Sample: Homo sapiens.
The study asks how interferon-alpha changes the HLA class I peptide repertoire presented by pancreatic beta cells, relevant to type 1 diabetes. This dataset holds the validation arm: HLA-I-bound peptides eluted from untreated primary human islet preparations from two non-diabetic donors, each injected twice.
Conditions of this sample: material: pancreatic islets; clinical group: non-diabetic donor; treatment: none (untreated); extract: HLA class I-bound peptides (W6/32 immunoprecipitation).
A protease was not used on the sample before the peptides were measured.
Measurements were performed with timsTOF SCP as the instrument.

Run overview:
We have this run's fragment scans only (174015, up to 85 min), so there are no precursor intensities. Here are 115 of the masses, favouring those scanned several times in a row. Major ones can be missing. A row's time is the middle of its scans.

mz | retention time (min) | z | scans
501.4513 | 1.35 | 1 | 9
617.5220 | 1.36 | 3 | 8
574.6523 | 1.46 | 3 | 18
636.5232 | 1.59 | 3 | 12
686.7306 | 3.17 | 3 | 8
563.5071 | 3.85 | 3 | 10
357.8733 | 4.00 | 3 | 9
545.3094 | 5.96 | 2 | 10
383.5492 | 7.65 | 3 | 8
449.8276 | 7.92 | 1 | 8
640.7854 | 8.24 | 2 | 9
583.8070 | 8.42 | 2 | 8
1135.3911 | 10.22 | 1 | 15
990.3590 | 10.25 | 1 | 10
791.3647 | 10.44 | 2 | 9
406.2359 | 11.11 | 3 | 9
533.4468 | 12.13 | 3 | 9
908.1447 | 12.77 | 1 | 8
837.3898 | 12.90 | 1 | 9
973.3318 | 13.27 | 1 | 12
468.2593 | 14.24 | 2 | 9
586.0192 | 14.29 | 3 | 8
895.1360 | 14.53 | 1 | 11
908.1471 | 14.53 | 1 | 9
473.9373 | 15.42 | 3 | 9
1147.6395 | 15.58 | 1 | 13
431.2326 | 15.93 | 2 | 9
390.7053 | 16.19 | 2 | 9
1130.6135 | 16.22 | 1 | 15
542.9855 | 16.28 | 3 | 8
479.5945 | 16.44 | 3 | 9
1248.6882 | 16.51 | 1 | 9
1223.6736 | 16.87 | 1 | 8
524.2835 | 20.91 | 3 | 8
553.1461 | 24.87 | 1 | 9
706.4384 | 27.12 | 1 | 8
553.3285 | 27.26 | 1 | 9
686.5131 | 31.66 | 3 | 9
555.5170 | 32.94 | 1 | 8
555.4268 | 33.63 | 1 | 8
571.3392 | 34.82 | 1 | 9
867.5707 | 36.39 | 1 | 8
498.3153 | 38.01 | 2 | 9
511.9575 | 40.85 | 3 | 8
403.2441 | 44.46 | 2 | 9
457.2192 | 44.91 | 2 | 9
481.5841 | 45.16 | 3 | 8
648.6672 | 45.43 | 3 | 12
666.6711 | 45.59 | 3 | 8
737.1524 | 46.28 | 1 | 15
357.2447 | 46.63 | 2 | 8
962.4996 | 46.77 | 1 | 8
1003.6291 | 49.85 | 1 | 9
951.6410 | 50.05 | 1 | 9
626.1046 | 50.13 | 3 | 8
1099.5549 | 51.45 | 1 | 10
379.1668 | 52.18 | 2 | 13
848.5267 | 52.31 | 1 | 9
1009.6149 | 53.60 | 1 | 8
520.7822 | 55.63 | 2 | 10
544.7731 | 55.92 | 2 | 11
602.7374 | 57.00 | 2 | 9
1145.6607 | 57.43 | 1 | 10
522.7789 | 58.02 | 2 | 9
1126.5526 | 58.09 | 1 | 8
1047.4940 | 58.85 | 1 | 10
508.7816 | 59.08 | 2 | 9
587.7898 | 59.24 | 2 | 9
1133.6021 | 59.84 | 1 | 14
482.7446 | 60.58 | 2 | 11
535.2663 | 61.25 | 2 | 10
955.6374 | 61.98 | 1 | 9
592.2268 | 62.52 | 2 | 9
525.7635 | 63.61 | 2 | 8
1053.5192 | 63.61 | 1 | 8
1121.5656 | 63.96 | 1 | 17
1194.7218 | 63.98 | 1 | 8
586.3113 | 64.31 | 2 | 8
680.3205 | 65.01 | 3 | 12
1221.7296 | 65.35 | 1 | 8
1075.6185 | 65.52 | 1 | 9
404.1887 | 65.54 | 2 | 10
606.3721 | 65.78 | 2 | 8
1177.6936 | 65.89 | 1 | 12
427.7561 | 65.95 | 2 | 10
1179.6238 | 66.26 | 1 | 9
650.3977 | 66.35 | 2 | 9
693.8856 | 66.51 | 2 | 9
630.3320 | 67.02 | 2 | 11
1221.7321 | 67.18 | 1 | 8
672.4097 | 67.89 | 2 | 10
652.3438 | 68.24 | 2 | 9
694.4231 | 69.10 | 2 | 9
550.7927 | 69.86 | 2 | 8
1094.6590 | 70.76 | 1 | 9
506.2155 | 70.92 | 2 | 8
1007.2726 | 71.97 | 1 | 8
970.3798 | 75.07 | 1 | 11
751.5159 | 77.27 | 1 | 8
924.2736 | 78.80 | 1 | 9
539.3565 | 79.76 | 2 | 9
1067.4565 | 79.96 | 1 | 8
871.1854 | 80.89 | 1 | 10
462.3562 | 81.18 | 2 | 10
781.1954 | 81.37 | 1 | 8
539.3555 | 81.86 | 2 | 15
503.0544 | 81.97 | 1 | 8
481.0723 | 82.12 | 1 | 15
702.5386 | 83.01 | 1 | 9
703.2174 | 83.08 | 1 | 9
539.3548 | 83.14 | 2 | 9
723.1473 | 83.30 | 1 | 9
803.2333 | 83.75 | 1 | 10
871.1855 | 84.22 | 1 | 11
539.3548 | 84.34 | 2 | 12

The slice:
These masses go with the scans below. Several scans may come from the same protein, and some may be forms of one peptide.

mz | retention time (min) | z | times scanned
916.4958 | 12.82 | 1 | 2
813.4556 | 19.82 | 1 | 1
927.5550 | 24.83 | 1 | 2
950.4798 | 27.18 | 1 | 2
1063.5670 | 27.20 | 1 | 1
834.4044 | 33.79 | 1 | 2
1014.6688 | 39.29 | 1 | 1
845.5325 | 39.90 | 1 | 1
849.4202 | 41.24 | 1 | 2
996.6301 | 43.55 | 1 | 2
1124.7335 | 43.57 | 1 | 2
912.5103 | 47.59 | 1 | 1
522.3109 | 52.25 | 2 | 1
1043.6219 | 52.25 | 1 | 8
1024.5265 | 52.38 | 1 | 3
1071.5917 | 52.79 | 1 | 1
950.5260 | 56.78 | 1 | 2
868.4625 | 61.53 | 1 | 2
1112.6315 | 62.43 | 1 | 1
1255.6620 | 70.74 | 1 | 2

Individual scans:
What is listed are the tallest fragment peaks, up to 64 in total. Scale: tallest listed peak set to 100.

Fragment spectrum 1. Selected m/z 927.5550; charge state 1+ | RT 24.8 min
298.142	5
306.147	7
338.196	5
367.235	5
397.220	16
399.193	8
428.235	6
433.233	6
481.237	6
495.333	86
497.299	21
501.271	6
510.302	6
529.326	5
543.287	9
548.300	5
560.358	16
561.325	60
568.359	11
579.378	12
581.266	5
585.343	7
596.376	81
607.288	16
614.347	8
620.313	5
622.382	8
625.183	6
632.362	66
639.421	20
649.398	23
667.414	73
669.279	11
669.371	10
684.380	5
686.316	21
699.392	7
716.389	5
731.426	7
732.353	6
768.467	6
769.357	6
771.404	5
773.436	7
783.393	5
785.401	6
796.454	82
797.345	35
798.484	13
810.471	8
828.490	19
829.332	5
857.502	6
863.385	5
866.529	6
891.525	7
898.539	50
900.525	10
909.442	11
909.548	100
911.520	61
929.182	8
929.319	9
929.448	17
Matched peaks: y4 433.23, y5 +K 561.33, y6 +A 632.36, y7 +V 731.43, y8 +P 828.49, b4 367.24, b5 +K 495.33, b6 +T 596.38, b7 +A 667.41, b8 +E 796.45, y6-H2O 614.35, y8-H2O 810.47, b7-H2O 649.40, a7 639.42, a8 768.47, parent-H2O 909.55
Putative peptide: VPVAKTAEL, confident

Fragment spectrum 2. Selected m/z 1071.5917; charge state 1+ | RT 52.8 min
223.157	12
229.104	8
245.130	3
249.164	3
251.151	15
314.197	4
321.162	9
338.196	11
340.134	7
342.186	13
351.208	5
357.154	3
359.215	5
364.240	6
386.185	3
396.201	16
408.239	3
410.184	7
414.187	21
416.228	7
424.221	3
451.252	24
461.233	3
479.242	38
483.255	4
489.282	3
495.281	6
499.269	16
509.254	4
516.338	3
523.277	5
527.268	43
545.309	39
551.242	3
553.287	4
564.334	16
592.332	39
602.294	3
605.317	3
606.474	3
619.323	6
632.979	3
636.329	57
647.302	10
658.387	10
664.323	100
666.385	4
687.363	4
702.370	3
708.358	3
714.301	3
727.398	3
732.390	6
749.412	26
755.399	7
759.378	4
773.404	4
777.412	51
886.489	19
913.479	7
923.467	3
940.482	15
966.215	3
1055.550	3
Matched peaks: y3 +IYL 408.24, y4 +H 545.31, y5 +I 658.39, y7 +PM 886.49, b4 414.19, b5 +I 527.27, b6 +H 664.32, b7 +I 777.41, b8 +Y 940.48, b5-H2O 509.25, b6-NH3 647.30, b7-H2O 759.38, b8-NH3 923.47, a4 386.19, a5 499.27, a6 636.33, a7 749.41, IH-CO internal 223.16, PM internal 229.10, MI internal 245.13, IH internal 251.15, PMI internal 342.19, IHI internal 364.24, PMIH internal 479.24, MIHI internal 495.28, PMIHI internal 592.33, PMIHIY internal 755.40
Putative peptide: GQPMIHIYL, fairly confident

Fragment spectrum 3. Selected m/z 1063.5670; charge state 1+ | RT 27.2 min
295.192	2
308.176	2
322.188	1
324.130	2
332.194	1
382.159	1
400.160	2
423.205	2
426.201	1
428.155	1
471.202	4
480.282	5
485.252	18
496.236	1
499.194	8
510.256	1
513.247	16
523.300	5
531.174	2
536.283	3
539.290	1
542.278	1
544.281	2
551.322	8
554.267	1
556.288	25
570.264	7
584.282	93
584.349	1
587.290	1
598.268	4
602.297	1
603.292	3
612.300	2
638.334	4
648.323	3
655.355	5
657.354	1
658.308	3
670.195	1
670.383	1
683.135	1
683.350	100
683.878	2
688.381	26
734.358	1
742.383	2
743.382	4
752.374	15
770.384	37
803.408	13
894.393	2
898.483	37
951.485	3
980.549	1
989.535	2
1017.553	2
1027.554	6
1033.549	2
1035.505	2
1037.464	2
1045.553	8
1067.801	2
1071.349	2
Matched peaks: y4 480.28, y5 +A 551.32, y6 +H 688.38, y7 +D 803.41, b4 513.25, b5 +A 584.28, b6 +V 683.35, b7 +S 770.38, b8 +K 898.48, b7-H2O 752.37, a4 485.25, a5 556.29, a6 655.36, a7 742.38, parent-H2O 1045.55, HAV internal 308.18, DHA internal 324.13, FDH internal 400.16, DHAV internal 423.21, FDHA internal 471.20
Putative peptide: LFDHAVSKF, confident

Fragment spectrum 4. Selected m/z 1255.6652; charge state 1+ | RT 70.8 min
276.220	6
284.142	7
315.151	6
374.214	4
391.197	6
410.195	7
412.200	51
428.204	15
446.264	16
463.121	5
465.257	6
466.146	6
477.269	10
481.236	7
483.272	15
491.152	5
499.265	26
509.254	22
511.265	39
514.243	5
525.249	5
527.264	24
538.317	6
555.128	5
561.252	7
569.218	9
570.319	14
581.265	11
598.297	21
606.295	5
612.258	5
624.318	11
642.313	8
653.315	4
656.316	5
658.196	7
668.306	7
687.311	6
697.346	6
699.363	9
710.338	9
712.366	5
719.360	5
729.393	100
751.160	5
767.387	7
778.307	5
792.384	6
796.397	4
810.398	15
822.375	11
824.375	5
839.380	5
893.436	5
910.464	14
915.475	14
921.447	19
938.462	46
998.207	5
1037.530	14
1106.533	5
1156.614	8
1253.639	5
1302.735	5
Matched peaks: y4 446.26, y6 +PW 729.39, y7 +W 915.48, b5 527.26, b6 +P 624.32, b7 +W 810.40, b8 +Q 938.46, b9 +V 1037.53, y6-NH3 712.37, b5-H2O 509.25, b6-H2O 606.30, b7-H2O 792.38, b8-NH3 921.45, b10-H2O 1106.53, a5 499.27, a8 910.46, WP internal 284.14, WQ internal 315.15, PWQ internal 412.20, PWQV internal 511.27, PGSWP internal 525.25, PWQVS internal 598.30
Putative peptide: VPGSWPWQVSL, confident

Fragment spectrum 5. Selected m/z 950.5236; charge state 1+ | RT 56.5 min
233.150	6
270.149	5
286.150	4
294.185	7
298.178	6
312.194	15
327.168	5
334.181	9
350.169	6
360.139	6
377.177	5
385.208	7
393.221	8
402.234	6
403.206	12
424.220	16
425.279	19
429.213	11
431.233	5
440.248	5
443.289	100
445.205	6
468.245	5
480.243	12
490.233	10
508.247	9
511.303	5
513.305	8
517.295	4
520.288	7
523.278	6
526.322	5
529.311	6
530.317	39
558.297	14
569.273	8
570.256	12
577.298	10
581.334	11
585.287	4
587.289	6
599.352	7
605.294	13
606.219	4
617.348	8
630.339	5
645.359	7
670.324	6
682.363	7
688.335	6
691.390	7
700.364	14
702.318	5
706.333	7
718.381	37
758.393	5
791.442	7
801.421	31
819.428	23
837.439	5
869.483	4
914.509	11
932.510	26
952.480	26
Matched peaks: y2 +TL 233.15, y4 +PL 443.29, y5 +S 530.32, y6 +S 617.35, y8 +GY 837.44, b3 +IGY 334.18, b5 +SS 508.25, b6 +P 605.29, b7 +L 718.38, b8 +T 819.43, y4-H2O 425.28, y6-H2O 599.35, b4-H2O 403.21, b5-H2O 490.23, b6-H2O 587.29, b7-H2O 700.36, b8-H2O 801.42, a5 480.24, a6 577.30, a8 791.44, parent-H2O 932.51, PLT-H2O internal 294.19, SPL internal 298.18, PLT internal 312.19, SSPL internal 385.21
Putative peptide: IGYSSPLTL, confident

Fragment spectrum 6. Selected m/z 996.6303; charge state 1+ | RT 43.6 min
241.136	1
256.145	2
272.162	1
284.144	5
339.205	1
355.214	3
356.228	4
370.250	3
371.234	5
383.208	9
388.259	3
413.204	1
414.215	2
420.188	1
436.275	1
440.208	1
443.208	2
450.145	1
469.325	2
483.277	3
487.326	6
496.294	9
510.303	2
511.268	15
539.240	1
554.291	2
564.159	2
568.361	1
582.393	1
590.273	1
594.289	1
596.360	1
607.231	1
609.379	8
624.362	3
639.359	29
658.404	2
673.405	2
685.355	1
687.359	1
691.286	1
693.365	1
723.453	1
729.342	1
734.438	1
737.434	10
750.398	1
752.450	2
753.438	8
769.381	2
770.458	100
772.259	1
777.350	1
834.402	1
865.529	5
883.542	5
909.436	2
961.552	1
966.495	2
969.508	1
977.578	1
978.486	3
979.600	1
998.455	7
Matched peaks: y3 +QKI 388.26, y4 +V 487.33, y5 +W 673.41, y6 +P 770.46, y7 +I 883.54, b4 510.30, b5 +V 609.38, b6 +Q 737.43, b7 +K 865.53, y3-H2O 370.25, y6-NH3 753.44, parent-NH3 979.60, PW-CO internal 256.15, PW internal 284.14, VQK internal 356.23, PWV internal 383.21, WVQ internal 414.22, IPWV internal 496.29, PWVQ internal 511.27, PWVQK internal 639.36
Putative peptide: LIPWVQKI, confident

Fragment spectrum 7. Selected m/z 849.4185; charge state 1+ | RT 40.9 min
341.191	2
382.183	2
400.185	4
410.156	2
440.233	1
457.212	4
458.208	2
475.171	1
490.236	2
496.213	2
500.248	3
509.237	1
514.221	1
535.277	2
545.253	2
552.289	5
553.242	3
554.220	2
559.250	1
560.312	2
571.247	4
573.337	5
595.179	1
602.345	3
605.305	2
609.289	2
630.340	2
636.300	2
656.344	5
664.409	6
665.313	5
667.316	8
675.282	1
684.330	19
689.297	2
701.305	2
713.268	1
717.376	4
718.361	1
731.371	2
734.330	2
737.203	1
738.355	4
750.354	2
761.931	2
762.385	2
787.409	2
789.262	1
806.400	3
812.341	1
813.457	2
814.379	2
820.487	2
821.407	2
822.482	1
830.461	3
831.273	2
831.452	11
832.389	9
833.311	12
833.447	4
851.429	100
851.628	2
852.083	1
Matched peaks: y7 665.31, y8 +P 762.39, b4 400.19, b5 +G 457.21, b6 +G 514.22, b7 +G 571.25, b8 +L 684.33, b4-H2O 382.18, b6-H2O 496.21, b7-H2O 553.24, b7-NH3 554.22, b8-NH3 667.32, a8 656.34, parent-NH3 832.39, b5 13C 458.21
Putative peptide: SPNTGGGLF, confident

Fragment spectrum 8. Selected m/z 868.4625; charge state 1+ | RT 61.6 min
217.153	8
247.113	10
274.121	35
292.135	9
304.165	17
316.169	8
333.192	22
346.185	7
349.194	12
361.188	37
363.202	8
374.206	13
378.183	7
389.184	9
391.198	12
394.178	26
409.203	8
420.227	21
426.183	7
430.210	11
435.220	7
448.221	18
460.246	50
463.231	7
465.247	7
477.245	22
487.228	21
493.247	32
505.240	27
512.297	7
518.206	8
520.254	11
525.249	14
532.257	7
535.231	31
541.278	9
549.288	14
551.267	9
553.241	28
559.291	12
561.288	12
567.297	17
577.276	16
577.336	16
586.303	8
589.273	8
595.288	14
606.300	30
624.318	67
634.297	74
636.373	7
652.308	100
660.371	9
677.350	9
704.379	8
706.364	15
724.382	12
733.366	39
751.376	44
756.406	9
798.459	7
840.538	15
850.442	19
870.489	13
Matched peaks: y2 +VV 217.15, y6 577.34, b3 +GSF 292.14, b4 +V 391.20, b5 +G 448.22, b6 +G 505.24, b7 +F 652.31, b8 +V 751.38, b5-H2O 430.21, b6-H2O 487.23, b7-H2O 634.30, b8-H2O 733.37, a4 363.20, a5 420.23, a6 477.25, a7 624.32, parent-H2O 850.44, FVG internal 304.17, FVGG internal 361.19
Putative peptide: GSFVGGFVV, confident

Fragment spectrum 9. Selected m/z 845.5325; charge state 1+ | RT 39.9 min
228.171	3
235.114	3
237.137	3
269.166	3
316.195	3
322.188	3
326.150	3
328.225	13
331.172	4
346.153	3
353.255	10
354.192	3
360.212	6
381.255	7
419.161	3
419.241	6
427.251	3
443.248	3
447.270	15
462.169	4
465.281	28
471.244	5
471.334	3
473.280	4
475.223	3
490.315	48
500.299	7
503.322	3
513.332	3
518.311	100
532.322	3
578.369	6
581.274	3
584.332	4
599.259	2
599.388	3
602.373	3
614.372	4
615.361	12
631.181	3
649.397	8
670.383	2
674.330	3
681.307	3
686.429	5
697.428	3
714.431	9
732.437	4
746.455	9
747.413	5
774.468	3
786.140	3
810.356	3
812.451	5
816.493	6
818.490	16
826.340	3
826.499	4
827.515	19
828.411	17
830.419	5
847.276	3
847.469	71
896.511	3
Matched peaks: y3 +PVL 328.23, y4 +H 465.28, y5 +I 578.37, y6 +A 649.40, y7 +P 746.46, b4 381.26, b5 +H 518.31, b6 +P 615.36, b7 +V 714.43, y4-H2O 447.27, b5-H2O 500.30, a4 353.26, a5 490.32, a7 686.43, parent-H2O 827.52, AIH internal 322.19, PAIH internal 419.24
Putative peptide: VPAIHPVL, confident

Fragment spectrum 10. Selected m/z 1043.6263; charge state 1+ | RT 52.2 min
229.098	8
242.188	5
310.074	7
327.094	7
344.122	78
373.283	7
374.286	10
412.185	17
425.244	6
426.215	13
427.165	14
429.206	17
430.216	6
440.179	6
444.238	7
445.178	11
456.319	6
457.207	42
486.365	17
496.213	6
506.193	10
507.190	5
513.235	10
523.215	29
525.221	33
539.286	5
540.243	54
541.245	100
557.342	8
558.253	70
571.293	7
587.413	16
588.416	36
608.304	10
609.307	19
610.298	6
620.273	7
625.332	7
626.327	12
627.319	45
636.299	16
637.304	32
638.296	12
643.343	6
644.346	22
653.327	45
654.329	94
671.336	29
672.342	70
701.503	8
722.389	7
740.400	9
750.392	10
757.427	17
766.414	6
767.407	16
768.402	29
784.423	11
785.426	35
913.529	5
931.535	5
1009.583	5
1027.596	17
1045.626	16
Matched peaks: y3 +LKL 373.28, y4 +L 486.37, y5 +T 587.41, b2 +NN 229.10, b3 +D 344.12, b4 +I 457.21, b5 +T 558.25, b6 +L 671.34, b7 +L 784.42, y2-H2O 242.19, b4-NH3 440.18, b5-H2O 540.24, b6-H2O 653.33, b7-H2O 766.41, b7-NH3 767.41, a4 429.21, a6 643.34, TLLK internal 456.32, a4 13C 430.22
Putative peptide: NNDITLLKL, confident

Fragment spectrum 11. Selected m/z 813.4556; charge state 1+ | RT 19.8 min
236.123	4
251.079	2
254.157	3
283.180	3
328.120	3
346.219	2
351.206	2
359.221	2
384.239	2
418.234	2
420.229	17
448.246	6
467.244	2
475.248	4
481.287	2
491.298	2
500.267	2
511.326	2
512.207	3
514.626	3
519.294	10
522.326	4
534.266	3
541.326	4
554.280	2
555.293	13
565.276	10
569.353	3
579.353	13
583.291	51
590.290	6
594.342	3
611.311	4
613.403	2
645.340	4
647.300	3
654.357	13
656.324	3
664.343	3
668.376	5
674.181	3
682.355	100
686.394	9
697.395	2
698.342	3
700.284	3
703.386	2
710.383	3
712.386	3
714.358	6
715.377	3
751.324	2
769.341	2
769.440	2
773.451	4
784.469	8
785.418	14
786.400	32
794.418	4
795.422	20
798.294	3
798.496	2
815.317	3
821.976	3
Matched peaks: y3 +VQI 359.22, y8 714.36, b7 554.28, b8 +Q 682.36, b8-H2O 664.34, parent-H2O 795.42
Putative peptide: VPGGGSVQI, fairly confident

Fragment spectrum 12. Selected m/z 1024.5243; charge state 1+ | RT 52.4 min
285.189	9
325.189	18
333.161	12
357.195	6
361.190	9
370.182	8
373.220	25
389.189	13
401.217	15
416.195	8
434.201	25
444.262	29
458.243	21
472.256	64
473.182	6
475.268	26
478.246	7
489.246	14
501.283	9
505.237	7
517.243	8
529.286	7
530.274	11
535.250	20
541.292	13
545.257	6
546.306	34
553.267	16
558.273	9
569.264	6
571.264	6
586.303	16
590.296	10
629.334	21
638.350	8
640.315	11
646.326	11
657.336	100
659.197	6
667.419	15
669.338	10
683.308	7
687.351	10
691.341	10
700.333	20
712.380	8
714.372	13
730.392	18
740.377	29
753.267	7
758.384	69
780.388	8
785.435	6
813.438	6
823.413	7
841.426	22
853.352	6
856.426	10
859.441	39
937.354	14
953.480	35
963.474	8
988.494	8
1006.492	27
Matched peaks: y5 553.27, y6 +F 700.33, y8 +GV 856.43, y9 +P 953.48, b4 325.19, b5 +F 472.26, b6 +G 529.29, b7 +Q 657.34, b8 +T 758.38, b9 +T 859.44, y5-H2O 535.25, y6-NH3 683.31, b7-NH3 640.32, b8-H2O 740.38, b9-H2O 841.43, a5 444.26, a6 501.28, a8 730.39, parent-H2O 1006.49, FGQ internal 333.16, GVFG internal 361.19, PGVF internal 401.22, FGQT internal 434.20, PGVFG internal 458.24, PGVFGQ internal 586.30
Putative peptide: APGVFGQTTF, confident

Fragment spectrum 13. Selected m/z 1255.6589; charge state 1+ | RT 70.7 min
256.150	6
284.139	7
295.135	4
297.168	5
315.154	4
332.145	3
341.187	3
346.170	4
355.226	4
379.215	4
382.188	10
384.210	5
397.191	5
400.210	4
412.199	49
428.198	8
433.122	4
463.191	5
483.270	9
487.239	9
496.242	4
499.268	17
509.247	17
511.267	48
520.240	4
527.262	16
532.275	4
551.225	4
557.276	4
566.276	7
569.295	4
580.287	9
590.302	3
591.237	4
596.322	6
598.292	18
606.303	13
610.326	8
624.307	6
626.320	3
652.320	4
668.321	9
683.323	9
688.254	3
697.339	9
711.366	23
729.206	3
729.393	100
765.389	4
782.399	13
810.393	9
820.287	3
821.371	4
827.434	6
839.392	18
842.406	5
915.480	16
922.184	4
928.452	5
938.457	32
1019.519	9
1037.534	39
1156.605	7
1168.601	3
The same precursor as scan 4 and at about the same time. Recurring here: scan 4's b5, b6, b7, b8, b9, y6 and y7.
Matched peaks: y6 729.39, y7 +W 915.48, y10 +PGS 1156.61, b4 341.19, b5 +W 527.26, b6 +P 624.31, b7 +W 810.39, b8 +Q 938.46, b9 +V 1037.53, y6-H2O 711.37, b5-H2O 509.25, b6-H2O 606.30, b9-H2O 1019.52, a5 499.27, a6 596.32, a7 782.40, WP-CO internal 256.15, WP internal 284.14, PWQ internal 412.20, PGSW internal 428.20, PWQV internal 511.27
Putative peptide: VPGSWPWQVSL, confident

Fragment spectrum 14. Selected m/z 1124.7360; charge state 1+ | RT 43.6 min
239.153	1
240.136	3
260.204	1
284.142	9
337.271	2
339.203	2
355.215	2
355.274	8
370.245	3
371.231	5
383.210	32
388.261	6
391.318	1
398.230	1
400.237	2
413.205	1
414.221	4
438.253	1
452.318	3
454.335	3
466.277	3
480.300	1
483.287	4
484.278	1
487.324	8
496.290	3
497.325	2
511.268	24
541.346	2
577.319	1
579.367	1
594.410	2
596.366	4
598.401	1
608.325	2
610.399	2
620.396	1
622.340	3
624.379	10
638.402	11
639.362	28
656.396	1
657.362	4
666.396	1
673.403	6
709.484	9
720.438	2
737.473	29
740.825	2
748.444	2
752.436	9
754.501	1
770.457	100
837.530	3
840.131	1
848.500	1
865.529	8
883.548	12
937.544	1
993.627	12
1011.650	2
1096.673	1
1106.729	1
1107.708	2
Against scan 6, the neutral mass is about 128.11 Da heavier. The peaks in common include scan 6's y3, y4, y5, y6 and y7. Moved by the same mass: that scan's b4 to 638.40 (b5 here), b5 to 737.47 (b6 here), b6 to 865.53 (b7 here), b7 to 993.63 (b8 here).
Matched peaks: y3 +QKI 388.26, y4 +V 487.32, y5 +W 673.40, y6 +P 770.46, y7 +I 883.55, b3 +KLI 355.27, b4 +P 452.32, b5 +W 638.40, b6 +V 737.47, b7 +Q 865.53, b8 +K 993.63, y3-H2O 370.25, b5-H2O 620.40, b6-NH3 720.44, b7-NH3 848.50, a6 709.48, a7 837.53, parent-H2O 1106.73, parent-NH3 1107.71, PW internal 284.14, PWV internal 383.21, WVQ internal 414.22, IPWV internal 496.29, PWVQ internal 511.27, PWVQK internal 639.36
Putative peptide: KLIPWVQKI, confident

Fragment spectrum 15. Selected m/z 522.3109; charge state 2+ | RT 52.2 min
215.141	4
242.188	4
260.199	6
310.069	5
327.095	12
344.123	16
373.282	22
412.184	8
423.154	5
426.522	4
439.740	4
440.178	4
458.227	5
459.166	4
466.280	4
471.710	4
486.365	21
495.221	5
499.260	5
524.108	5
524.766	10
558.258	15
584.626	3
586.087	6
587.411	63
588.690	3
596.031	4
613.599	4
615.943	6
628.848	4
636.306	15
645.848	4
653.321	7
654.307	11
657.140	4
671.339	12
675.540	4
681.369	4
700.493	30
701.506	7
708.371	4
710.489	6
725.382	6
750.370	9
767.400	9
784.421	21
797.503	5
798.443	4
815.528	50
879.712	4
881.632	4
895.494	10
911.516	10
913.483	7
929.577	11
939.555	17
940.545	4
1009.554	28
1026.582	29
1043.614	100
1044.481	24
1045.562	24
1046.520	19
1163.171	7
Same neutral mass as scan 10, in a different charge state and at about the same time. The peaks in common include that scan's b3, b5, b6, b7, y3, y4 and y5.
Matched peaks: y2 +KL 260.20, y3 +L 373.28, y4 +L 486.37, y5 +T 587.41, y6 +I 700.49, y7 +D 815.53, y8 +N 929.58, b3 +NND 344.12, b5 +IT 558.26, b6 +L 671.34, b7 +L 784.42, y2-H2O 242.19, y7-H2O 797.50, b3-NH3 327.10, b4-NH3 440.18, b6-H2O 653.32, b6-NH3 654.31, b7-NH3 767.40, b8-NH3 895.49, parent 1043.61, IT internal 215.14, y6 13C 701.51
Putative peptide: NNDITLLKL, confident

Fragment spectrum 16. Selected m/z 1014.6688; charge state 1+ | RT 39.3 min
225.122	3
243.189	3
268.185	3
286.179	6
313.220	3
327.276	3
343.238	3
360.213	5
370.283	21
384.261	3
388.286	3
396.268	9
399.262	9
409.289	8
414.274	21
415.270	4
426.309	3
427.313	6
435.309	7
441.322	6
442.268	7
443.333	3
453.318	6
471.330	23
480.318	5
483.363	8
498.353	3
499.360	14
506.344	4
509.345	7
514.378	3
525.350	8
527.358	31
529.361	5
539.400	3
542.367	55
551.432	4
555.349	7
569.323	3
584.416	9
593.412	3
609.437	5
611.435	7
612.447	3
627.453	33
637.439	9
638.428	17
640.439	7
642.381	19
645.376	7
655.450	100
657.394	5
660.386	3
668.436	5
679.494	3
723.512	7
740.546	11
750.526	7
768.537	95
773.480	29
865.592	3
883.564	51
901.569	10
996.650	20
Matched peaks: y3 +LDI 360.21, y6 +TAL 645.38, y7 +K 773.48, b3 +KLK 370.28, b4 +T 471.33, b5 +A 542.37, b6 +L 655.45, b7 +L 768.54, b8 +D 883.56, b4-H2O 453.32, b6-H2O 637.44, b6-NH3 638.43, b7-H2O 750.53, a4 443.33, a5 514.38, a6 627.45, a7 740.55, parent-H2O 996.65, TAL internal 286.18, LKT internal 343.24, TALL internal 399.26, LKTA internal 414.27, LKTA internal 13C 415.27
Putative peptide: KLKTALLDI, confident

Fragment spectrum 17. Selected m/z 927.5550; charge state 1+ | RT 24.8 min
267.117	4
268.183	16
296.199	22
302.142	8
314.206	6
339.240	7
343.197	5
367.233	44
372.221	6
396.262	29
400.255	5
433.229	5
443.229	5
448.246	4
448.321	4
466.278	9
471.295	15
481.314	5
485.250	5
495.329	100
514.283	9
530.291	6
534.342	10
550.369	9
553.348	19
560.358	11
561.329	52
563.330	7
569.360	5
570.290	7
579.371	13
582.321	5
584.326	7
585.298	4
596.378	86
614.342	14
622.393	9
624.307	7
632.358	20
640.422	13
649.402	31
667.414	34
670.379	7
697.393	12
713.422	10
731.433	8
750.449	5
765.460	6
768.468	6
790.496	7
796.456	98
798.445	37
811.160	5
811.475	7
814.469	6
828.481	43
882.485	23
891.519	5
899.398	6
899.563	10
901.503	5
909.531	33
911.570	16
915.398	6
Same precursor as scan 1 and at about the same time. Recurring here: scan 1's b6, b7, b8, y4, y5, y6, y7 and y8.
Matched peaks: y4 433.23, y5 +K 561.33, y6 +A 632.36, y7 +V 731.43, y8 +P 828.48, b3 +VPV 296.20, b4 +A 367.23, b5 +K 495.33, b6 +T 596.38, b7 +A 667.41, b8 +E 796.46, y6-H2O 614.34, y7-H2O 713.42, b7-H2O 649.40, a4 339.24, a8 768.47, parent-H2O 909.53, AKTA internal 372.22, PVAK internal 396.26, VAKT internal 400.26
Putative peptide: VPVAKTAEL, confident

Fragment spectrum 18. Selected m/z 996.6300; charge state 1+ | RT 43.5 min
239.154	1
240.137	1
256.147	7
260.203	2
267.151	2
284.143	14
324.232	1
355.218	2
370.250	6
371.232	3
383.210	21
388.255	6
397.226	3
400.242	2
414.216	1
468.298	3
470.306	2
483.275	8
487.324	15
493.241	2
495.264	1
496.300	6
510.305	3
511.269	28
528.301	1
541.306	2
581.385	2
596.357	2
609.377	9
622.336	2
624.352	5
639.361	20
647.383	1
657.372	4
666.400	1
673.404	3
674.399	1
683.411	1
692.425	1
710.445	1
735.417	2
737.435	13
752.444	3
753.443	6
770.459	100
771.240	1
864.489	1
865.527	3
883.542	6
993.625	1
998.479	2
The same precursor as scan 6 and at about the same time. Shared peaks include that scan's b5, b6, b7, y3, y4, y5, y6 and y7.
Matched peaks: y3 +QKI 388.26, y4 +V 487.32, y5 +W 673.40, y6 +P 770.46, y7 +I 883.54, b3 +LIP 324.23, b4 +W 510.31, b5 +V 609.38, b6 +Q 737.44, b7 +K 865.53, y3-H2O 370.25, y4-NH3 470.31, a5 581.39, PW-CO internal 256.15, PW internal 284.14, PWV internal 383.21, IPW internal 397.23, WVQ internal 414.22, IPWV internal 496.30, PWVQ internal 511.27, PWVQK internal 639.36, y5 13C 674.40
Putative peptide: LIPWVQKI, confident

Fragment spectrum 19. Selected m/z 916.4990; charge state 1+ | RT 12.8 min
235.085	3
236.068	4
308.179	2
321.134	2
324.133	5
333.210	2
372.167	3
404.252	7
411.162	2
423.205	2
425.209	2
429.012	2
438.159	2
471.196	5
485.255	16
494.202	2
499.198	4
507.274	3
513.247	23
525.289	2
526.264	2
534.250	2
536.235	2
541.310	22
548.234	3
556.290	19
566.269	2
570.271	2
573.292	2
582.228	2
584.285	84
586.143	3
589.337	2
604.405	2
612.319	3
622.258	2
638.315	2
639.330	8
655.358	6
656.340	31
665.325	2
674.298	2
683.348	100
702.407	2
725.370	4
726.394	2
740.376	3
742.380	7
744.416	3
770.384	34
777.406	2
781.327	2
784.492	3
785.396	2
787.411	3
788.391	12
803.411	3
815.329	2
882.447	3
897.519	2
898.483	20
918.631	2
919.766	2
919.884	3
Compared with scan 3, this peptide measures about 147.07 Da lighter. Shared peaks include that scan's b4, b5, b6 and b7. Moved by the same mass: scan 3's y4 to 333.21 (y3 here), y5 to 404.25 (y4 here), y6 to 541.31 (y5 here), y7 to 656.34 (y6 here).
Matched peaks: y3 +VSK 333.21, y4 +A 404.25, y5 +H 541.31, y6 +D 656.34, y7 +F 803.41, b4 513.25, b5 +A 584.29, b6 +V 683.35, b7 +S 770.38, y7-H2O 785.40, b5-H2O 566.27, a4 485.26, a5 556.29, a6 655.36, a7 742.38, parent-H2O 898.48, DHA internal 324.13, DHAV internal 423.21, FDHA internal 471.20
Putative peptide: LFDHAVSK, confident

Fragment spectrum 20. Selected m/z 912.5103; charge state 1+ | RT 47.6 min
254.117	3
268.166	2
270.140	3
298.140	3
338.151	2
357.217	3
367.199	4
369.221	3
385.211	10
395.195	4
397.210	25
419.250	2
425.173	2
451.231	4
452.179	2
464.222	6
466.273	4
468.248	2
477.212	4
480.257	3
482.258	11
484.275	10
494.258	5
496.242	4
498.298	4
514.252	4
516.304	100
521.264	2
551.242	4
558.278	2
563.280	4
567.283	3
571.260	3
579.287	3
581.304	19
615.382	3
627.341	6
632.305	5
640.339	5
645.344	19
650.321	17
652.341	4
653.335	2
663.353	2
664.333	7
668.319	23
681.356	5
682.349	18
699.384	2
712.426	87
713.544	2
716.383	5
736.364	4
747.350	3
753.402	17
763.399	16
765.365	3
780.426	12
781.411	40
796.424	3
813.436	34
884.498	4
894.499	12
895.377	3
Matched peaks: y4 419.25, y5 +P 516.30, y6 +E 645.34, y7 +A 716.38, y8 +P 813.44, b3 +VPA 268.17, b4 +E 397.21, b5 +P 494.26, b7 +SS 668.32, b8 +L 781.41, y5-H2O 498.30, y6-H2O 627.34, b6-H2O 563.28, b7-H2O 650.32, b8-H2O 763.40, a5 466.27, a7 640.34, parent-H2O 894.50, PAE internal 298.14, PSSL internal 385.21, PAEP internal 395.20
Putative peptide: VPAEPSSLL, confident

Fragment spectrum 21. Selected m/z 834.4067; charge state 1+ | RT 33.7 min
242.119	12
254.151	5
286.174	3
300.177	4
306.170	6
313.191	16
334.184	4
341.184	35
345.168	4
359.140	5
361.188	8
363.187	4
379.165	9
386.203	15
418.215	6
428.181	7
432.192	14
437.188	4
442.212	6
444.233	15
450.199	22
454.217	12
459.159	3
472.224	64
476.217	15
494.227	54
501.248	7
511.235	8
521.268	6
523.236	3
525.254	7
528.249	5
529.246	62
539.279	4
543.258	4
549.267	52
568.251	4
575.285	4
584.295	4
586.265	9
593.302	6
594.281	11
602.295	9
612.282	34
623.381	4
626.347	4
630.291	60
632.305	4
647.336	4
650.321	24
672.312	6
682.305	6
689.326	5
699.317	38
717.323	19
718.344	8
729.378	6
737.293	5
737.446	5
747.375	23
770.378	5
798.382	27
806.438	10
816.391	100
Matched peaks: y3 +TSV 306.17, y4 +G 363.19, y5 +M 494.23, y6 +V 593.30, y7 +G 650.32, y8 +P 747.38, b3 +SPG 242.12, b4 +V 341.18, b5 +M 472.22, b6 +G 529.25, b7 +T 630.29, b8 +S 717.32, y4-H2O 345.17, y5-H2O 476.22, y6-H2O 575.29, y7-H2O 632.31, y8-H2O 729.38, b5-H2O 454.22, b6-H2O 511.24, b7-H2O 612.28, b8-H2O 699.32, a4 313.19, a5 444.23, a6 501.25, a7 602.30, a8 689.33, parent-H2O 816.39, PGV internal 254.15, PGVMG internal 442.21, PGVMGT internal 543.26
Putative peptide: SPGVMGTSV, confident

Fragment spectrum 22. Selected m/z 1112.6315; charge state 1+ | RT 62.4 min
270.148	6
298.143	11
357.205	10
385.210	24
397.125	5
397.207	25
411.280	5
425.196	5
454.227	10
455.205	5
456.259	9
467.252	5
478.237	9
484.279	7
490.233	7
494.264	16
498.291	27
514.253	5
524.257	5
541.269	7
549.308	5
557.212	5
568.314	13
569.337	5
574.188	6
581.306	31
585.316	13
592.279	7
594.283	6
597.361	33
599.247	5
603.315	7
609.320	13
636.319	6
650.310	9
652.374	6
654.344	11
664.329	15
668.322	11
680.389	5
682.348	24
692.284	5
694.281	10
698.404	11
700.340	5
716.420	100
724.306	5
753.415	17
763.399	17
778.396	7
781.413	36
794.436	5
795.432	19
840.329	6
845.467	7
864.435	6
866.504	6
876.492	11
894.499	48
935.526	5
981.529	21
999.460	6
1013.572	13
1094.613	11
Relative to scan 20, the neutral mass is about 200.12 Da heavier. Recurring here: scan 20's b4, b5, b7 and b8. Shifted by that mass: that scan's y5 to 716.42 (y7 here), y6 to 845.47 (y8 here), y8 to 1013.57 (y10 here).
Matched peaks: y7 716.42, y8 +E 845.47, y10 +PA 1013.57, b4 397.21, b5 +P 494.26, b6 +S 581.31, b7 +S 668.32, b8 +L 781.41, b9 +L 894.50, b10 +S 981.53, y7-H2O 698.40, b7-H2O 650.31, b8-H2O 763.40, b9-H2O 876.49, a8 753.42, a9 866.50, parent-H2O 1094.61, PAE internal 298.14, PSSL internal 385.21, PSSLL internal 498.29
Putative peptide: VPAEPSSLLSL, confident

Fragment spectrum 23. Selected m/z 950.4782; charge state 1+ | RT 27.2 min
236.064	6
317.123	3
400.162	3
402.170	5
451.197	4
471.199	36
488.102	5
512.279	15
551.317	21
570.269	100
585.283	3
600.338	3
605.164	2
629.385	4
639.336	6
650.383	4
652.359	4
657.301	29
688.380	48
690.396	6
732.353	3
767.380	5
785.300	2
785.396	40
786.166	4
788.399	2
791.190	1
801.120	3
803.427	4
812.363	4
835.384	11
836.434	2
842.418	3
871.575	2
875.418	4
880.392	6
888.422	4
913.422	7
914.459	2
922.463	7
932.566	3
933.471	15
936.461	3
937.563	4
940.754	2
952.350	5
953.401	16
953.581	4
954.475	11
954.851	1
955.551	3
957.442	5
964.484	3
Compared with scan 3, the neutral mass is about 113.09 Da lighter. Recurring here: that scan's y5 and y6. Moved by the same mass: that scan's b4 to 400.16 (b3 here), b5 to 471.20 (b4 here), b6 to 570.27 (b5 here), b7 to 657.30 (b6 here), b8 to 785.40 (b7 here).
Matched peaks: y5 551.32, y6 +H 688.38, b3 +FDH 400.16, b4 +A 471.20, b5 +V 570.27, b6 +S 657.30, b7 +K 785.40, b7-H2O 767.38
Putative peptide: FDHAVSKF, confident

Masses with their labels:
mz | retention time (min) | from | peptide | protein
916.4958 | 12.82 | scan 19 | LFDHAVSK | ACSL4
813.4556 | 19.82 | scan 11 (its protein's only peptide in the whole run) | VPGGGSVQI | MAPT (rests on one peptide)
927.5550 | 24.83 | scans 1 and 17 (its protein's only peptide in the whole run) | VPVAKTAEL | NUP153 (rests on one peptide)
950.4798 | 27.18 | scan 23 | FDHAVSKF | ACSL4
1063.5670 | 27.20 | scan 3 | LFDHAVSKF | ACSL4
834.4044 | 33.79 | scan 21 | SPGVMGTSV | NUP214
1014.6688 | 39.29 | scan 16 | KLKTALLDI | ACSL4
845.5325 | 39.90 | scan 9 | VPAIHPVL | CTRB2 (or a close relative)
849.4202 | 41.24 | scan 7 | SPNTGGGLF | NUP214
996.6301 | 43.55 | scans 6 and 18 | LIPWVQKI | CTRB2 (or a close relative)
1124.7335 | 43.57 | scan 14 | KLIPWVQKI | CTRB2 (or a close relative)
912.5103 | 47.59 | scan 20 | VPAEPSSLL | LRCH3
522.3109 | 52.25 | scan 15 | NNDITLLKL | CTRB2 (or a close relative)
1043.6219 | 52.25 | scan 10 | NNDITLLKL | CTRB2 (or a close relative)
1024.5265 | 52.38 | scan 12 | APGVFGQTTF | NUP214
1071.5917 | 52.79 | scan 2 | GQPMIHIYL | EWSR1
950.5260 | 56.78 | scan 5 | IGYSSPLTL | ACSL4
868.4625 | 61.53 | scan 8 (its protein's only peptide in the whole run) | GSFVGGFVV | MFSD6L (rests on one peptide)
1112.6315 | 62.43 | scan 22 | VPAEPSSLLSL | LRCH3
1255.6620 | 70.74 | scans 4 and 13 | VPGSWPWQVSL | CTRB2 (or a close relative)

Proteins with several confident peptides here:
- Scans 3, 5, 16, 19 and 23: 5 peptides of Long-chain-fatty-acid--CoA ligase 4 (ACSL4, O60488). These scans cover residues 82-90, 211-219 and 340-348 of its 711 residues.
- Scans 4, 6, 9, 10, 13, 14, 15 and 18: 5 peptides of Chymotrypsinogen B2 (CTRB2, Q6GPI1). These scans cover residues 21-28, 41-51, 118-126 and 251-259 of its 263 residues. Each could also come from a close relative.
- Scans 7, 12 and 21: 3 peptides of Nuclear pore complex protein Nup214 (NUP214, P35658). These scans cover residues 1045-1053, 1717-1726 and 1790-1798 of its 2090 residues.
- Scans 20 and 22: 2 peptides of DISP complex protein LRCH3 (LRCH3, Q96II8). These scans cover residues 444-454 of its 777 residues.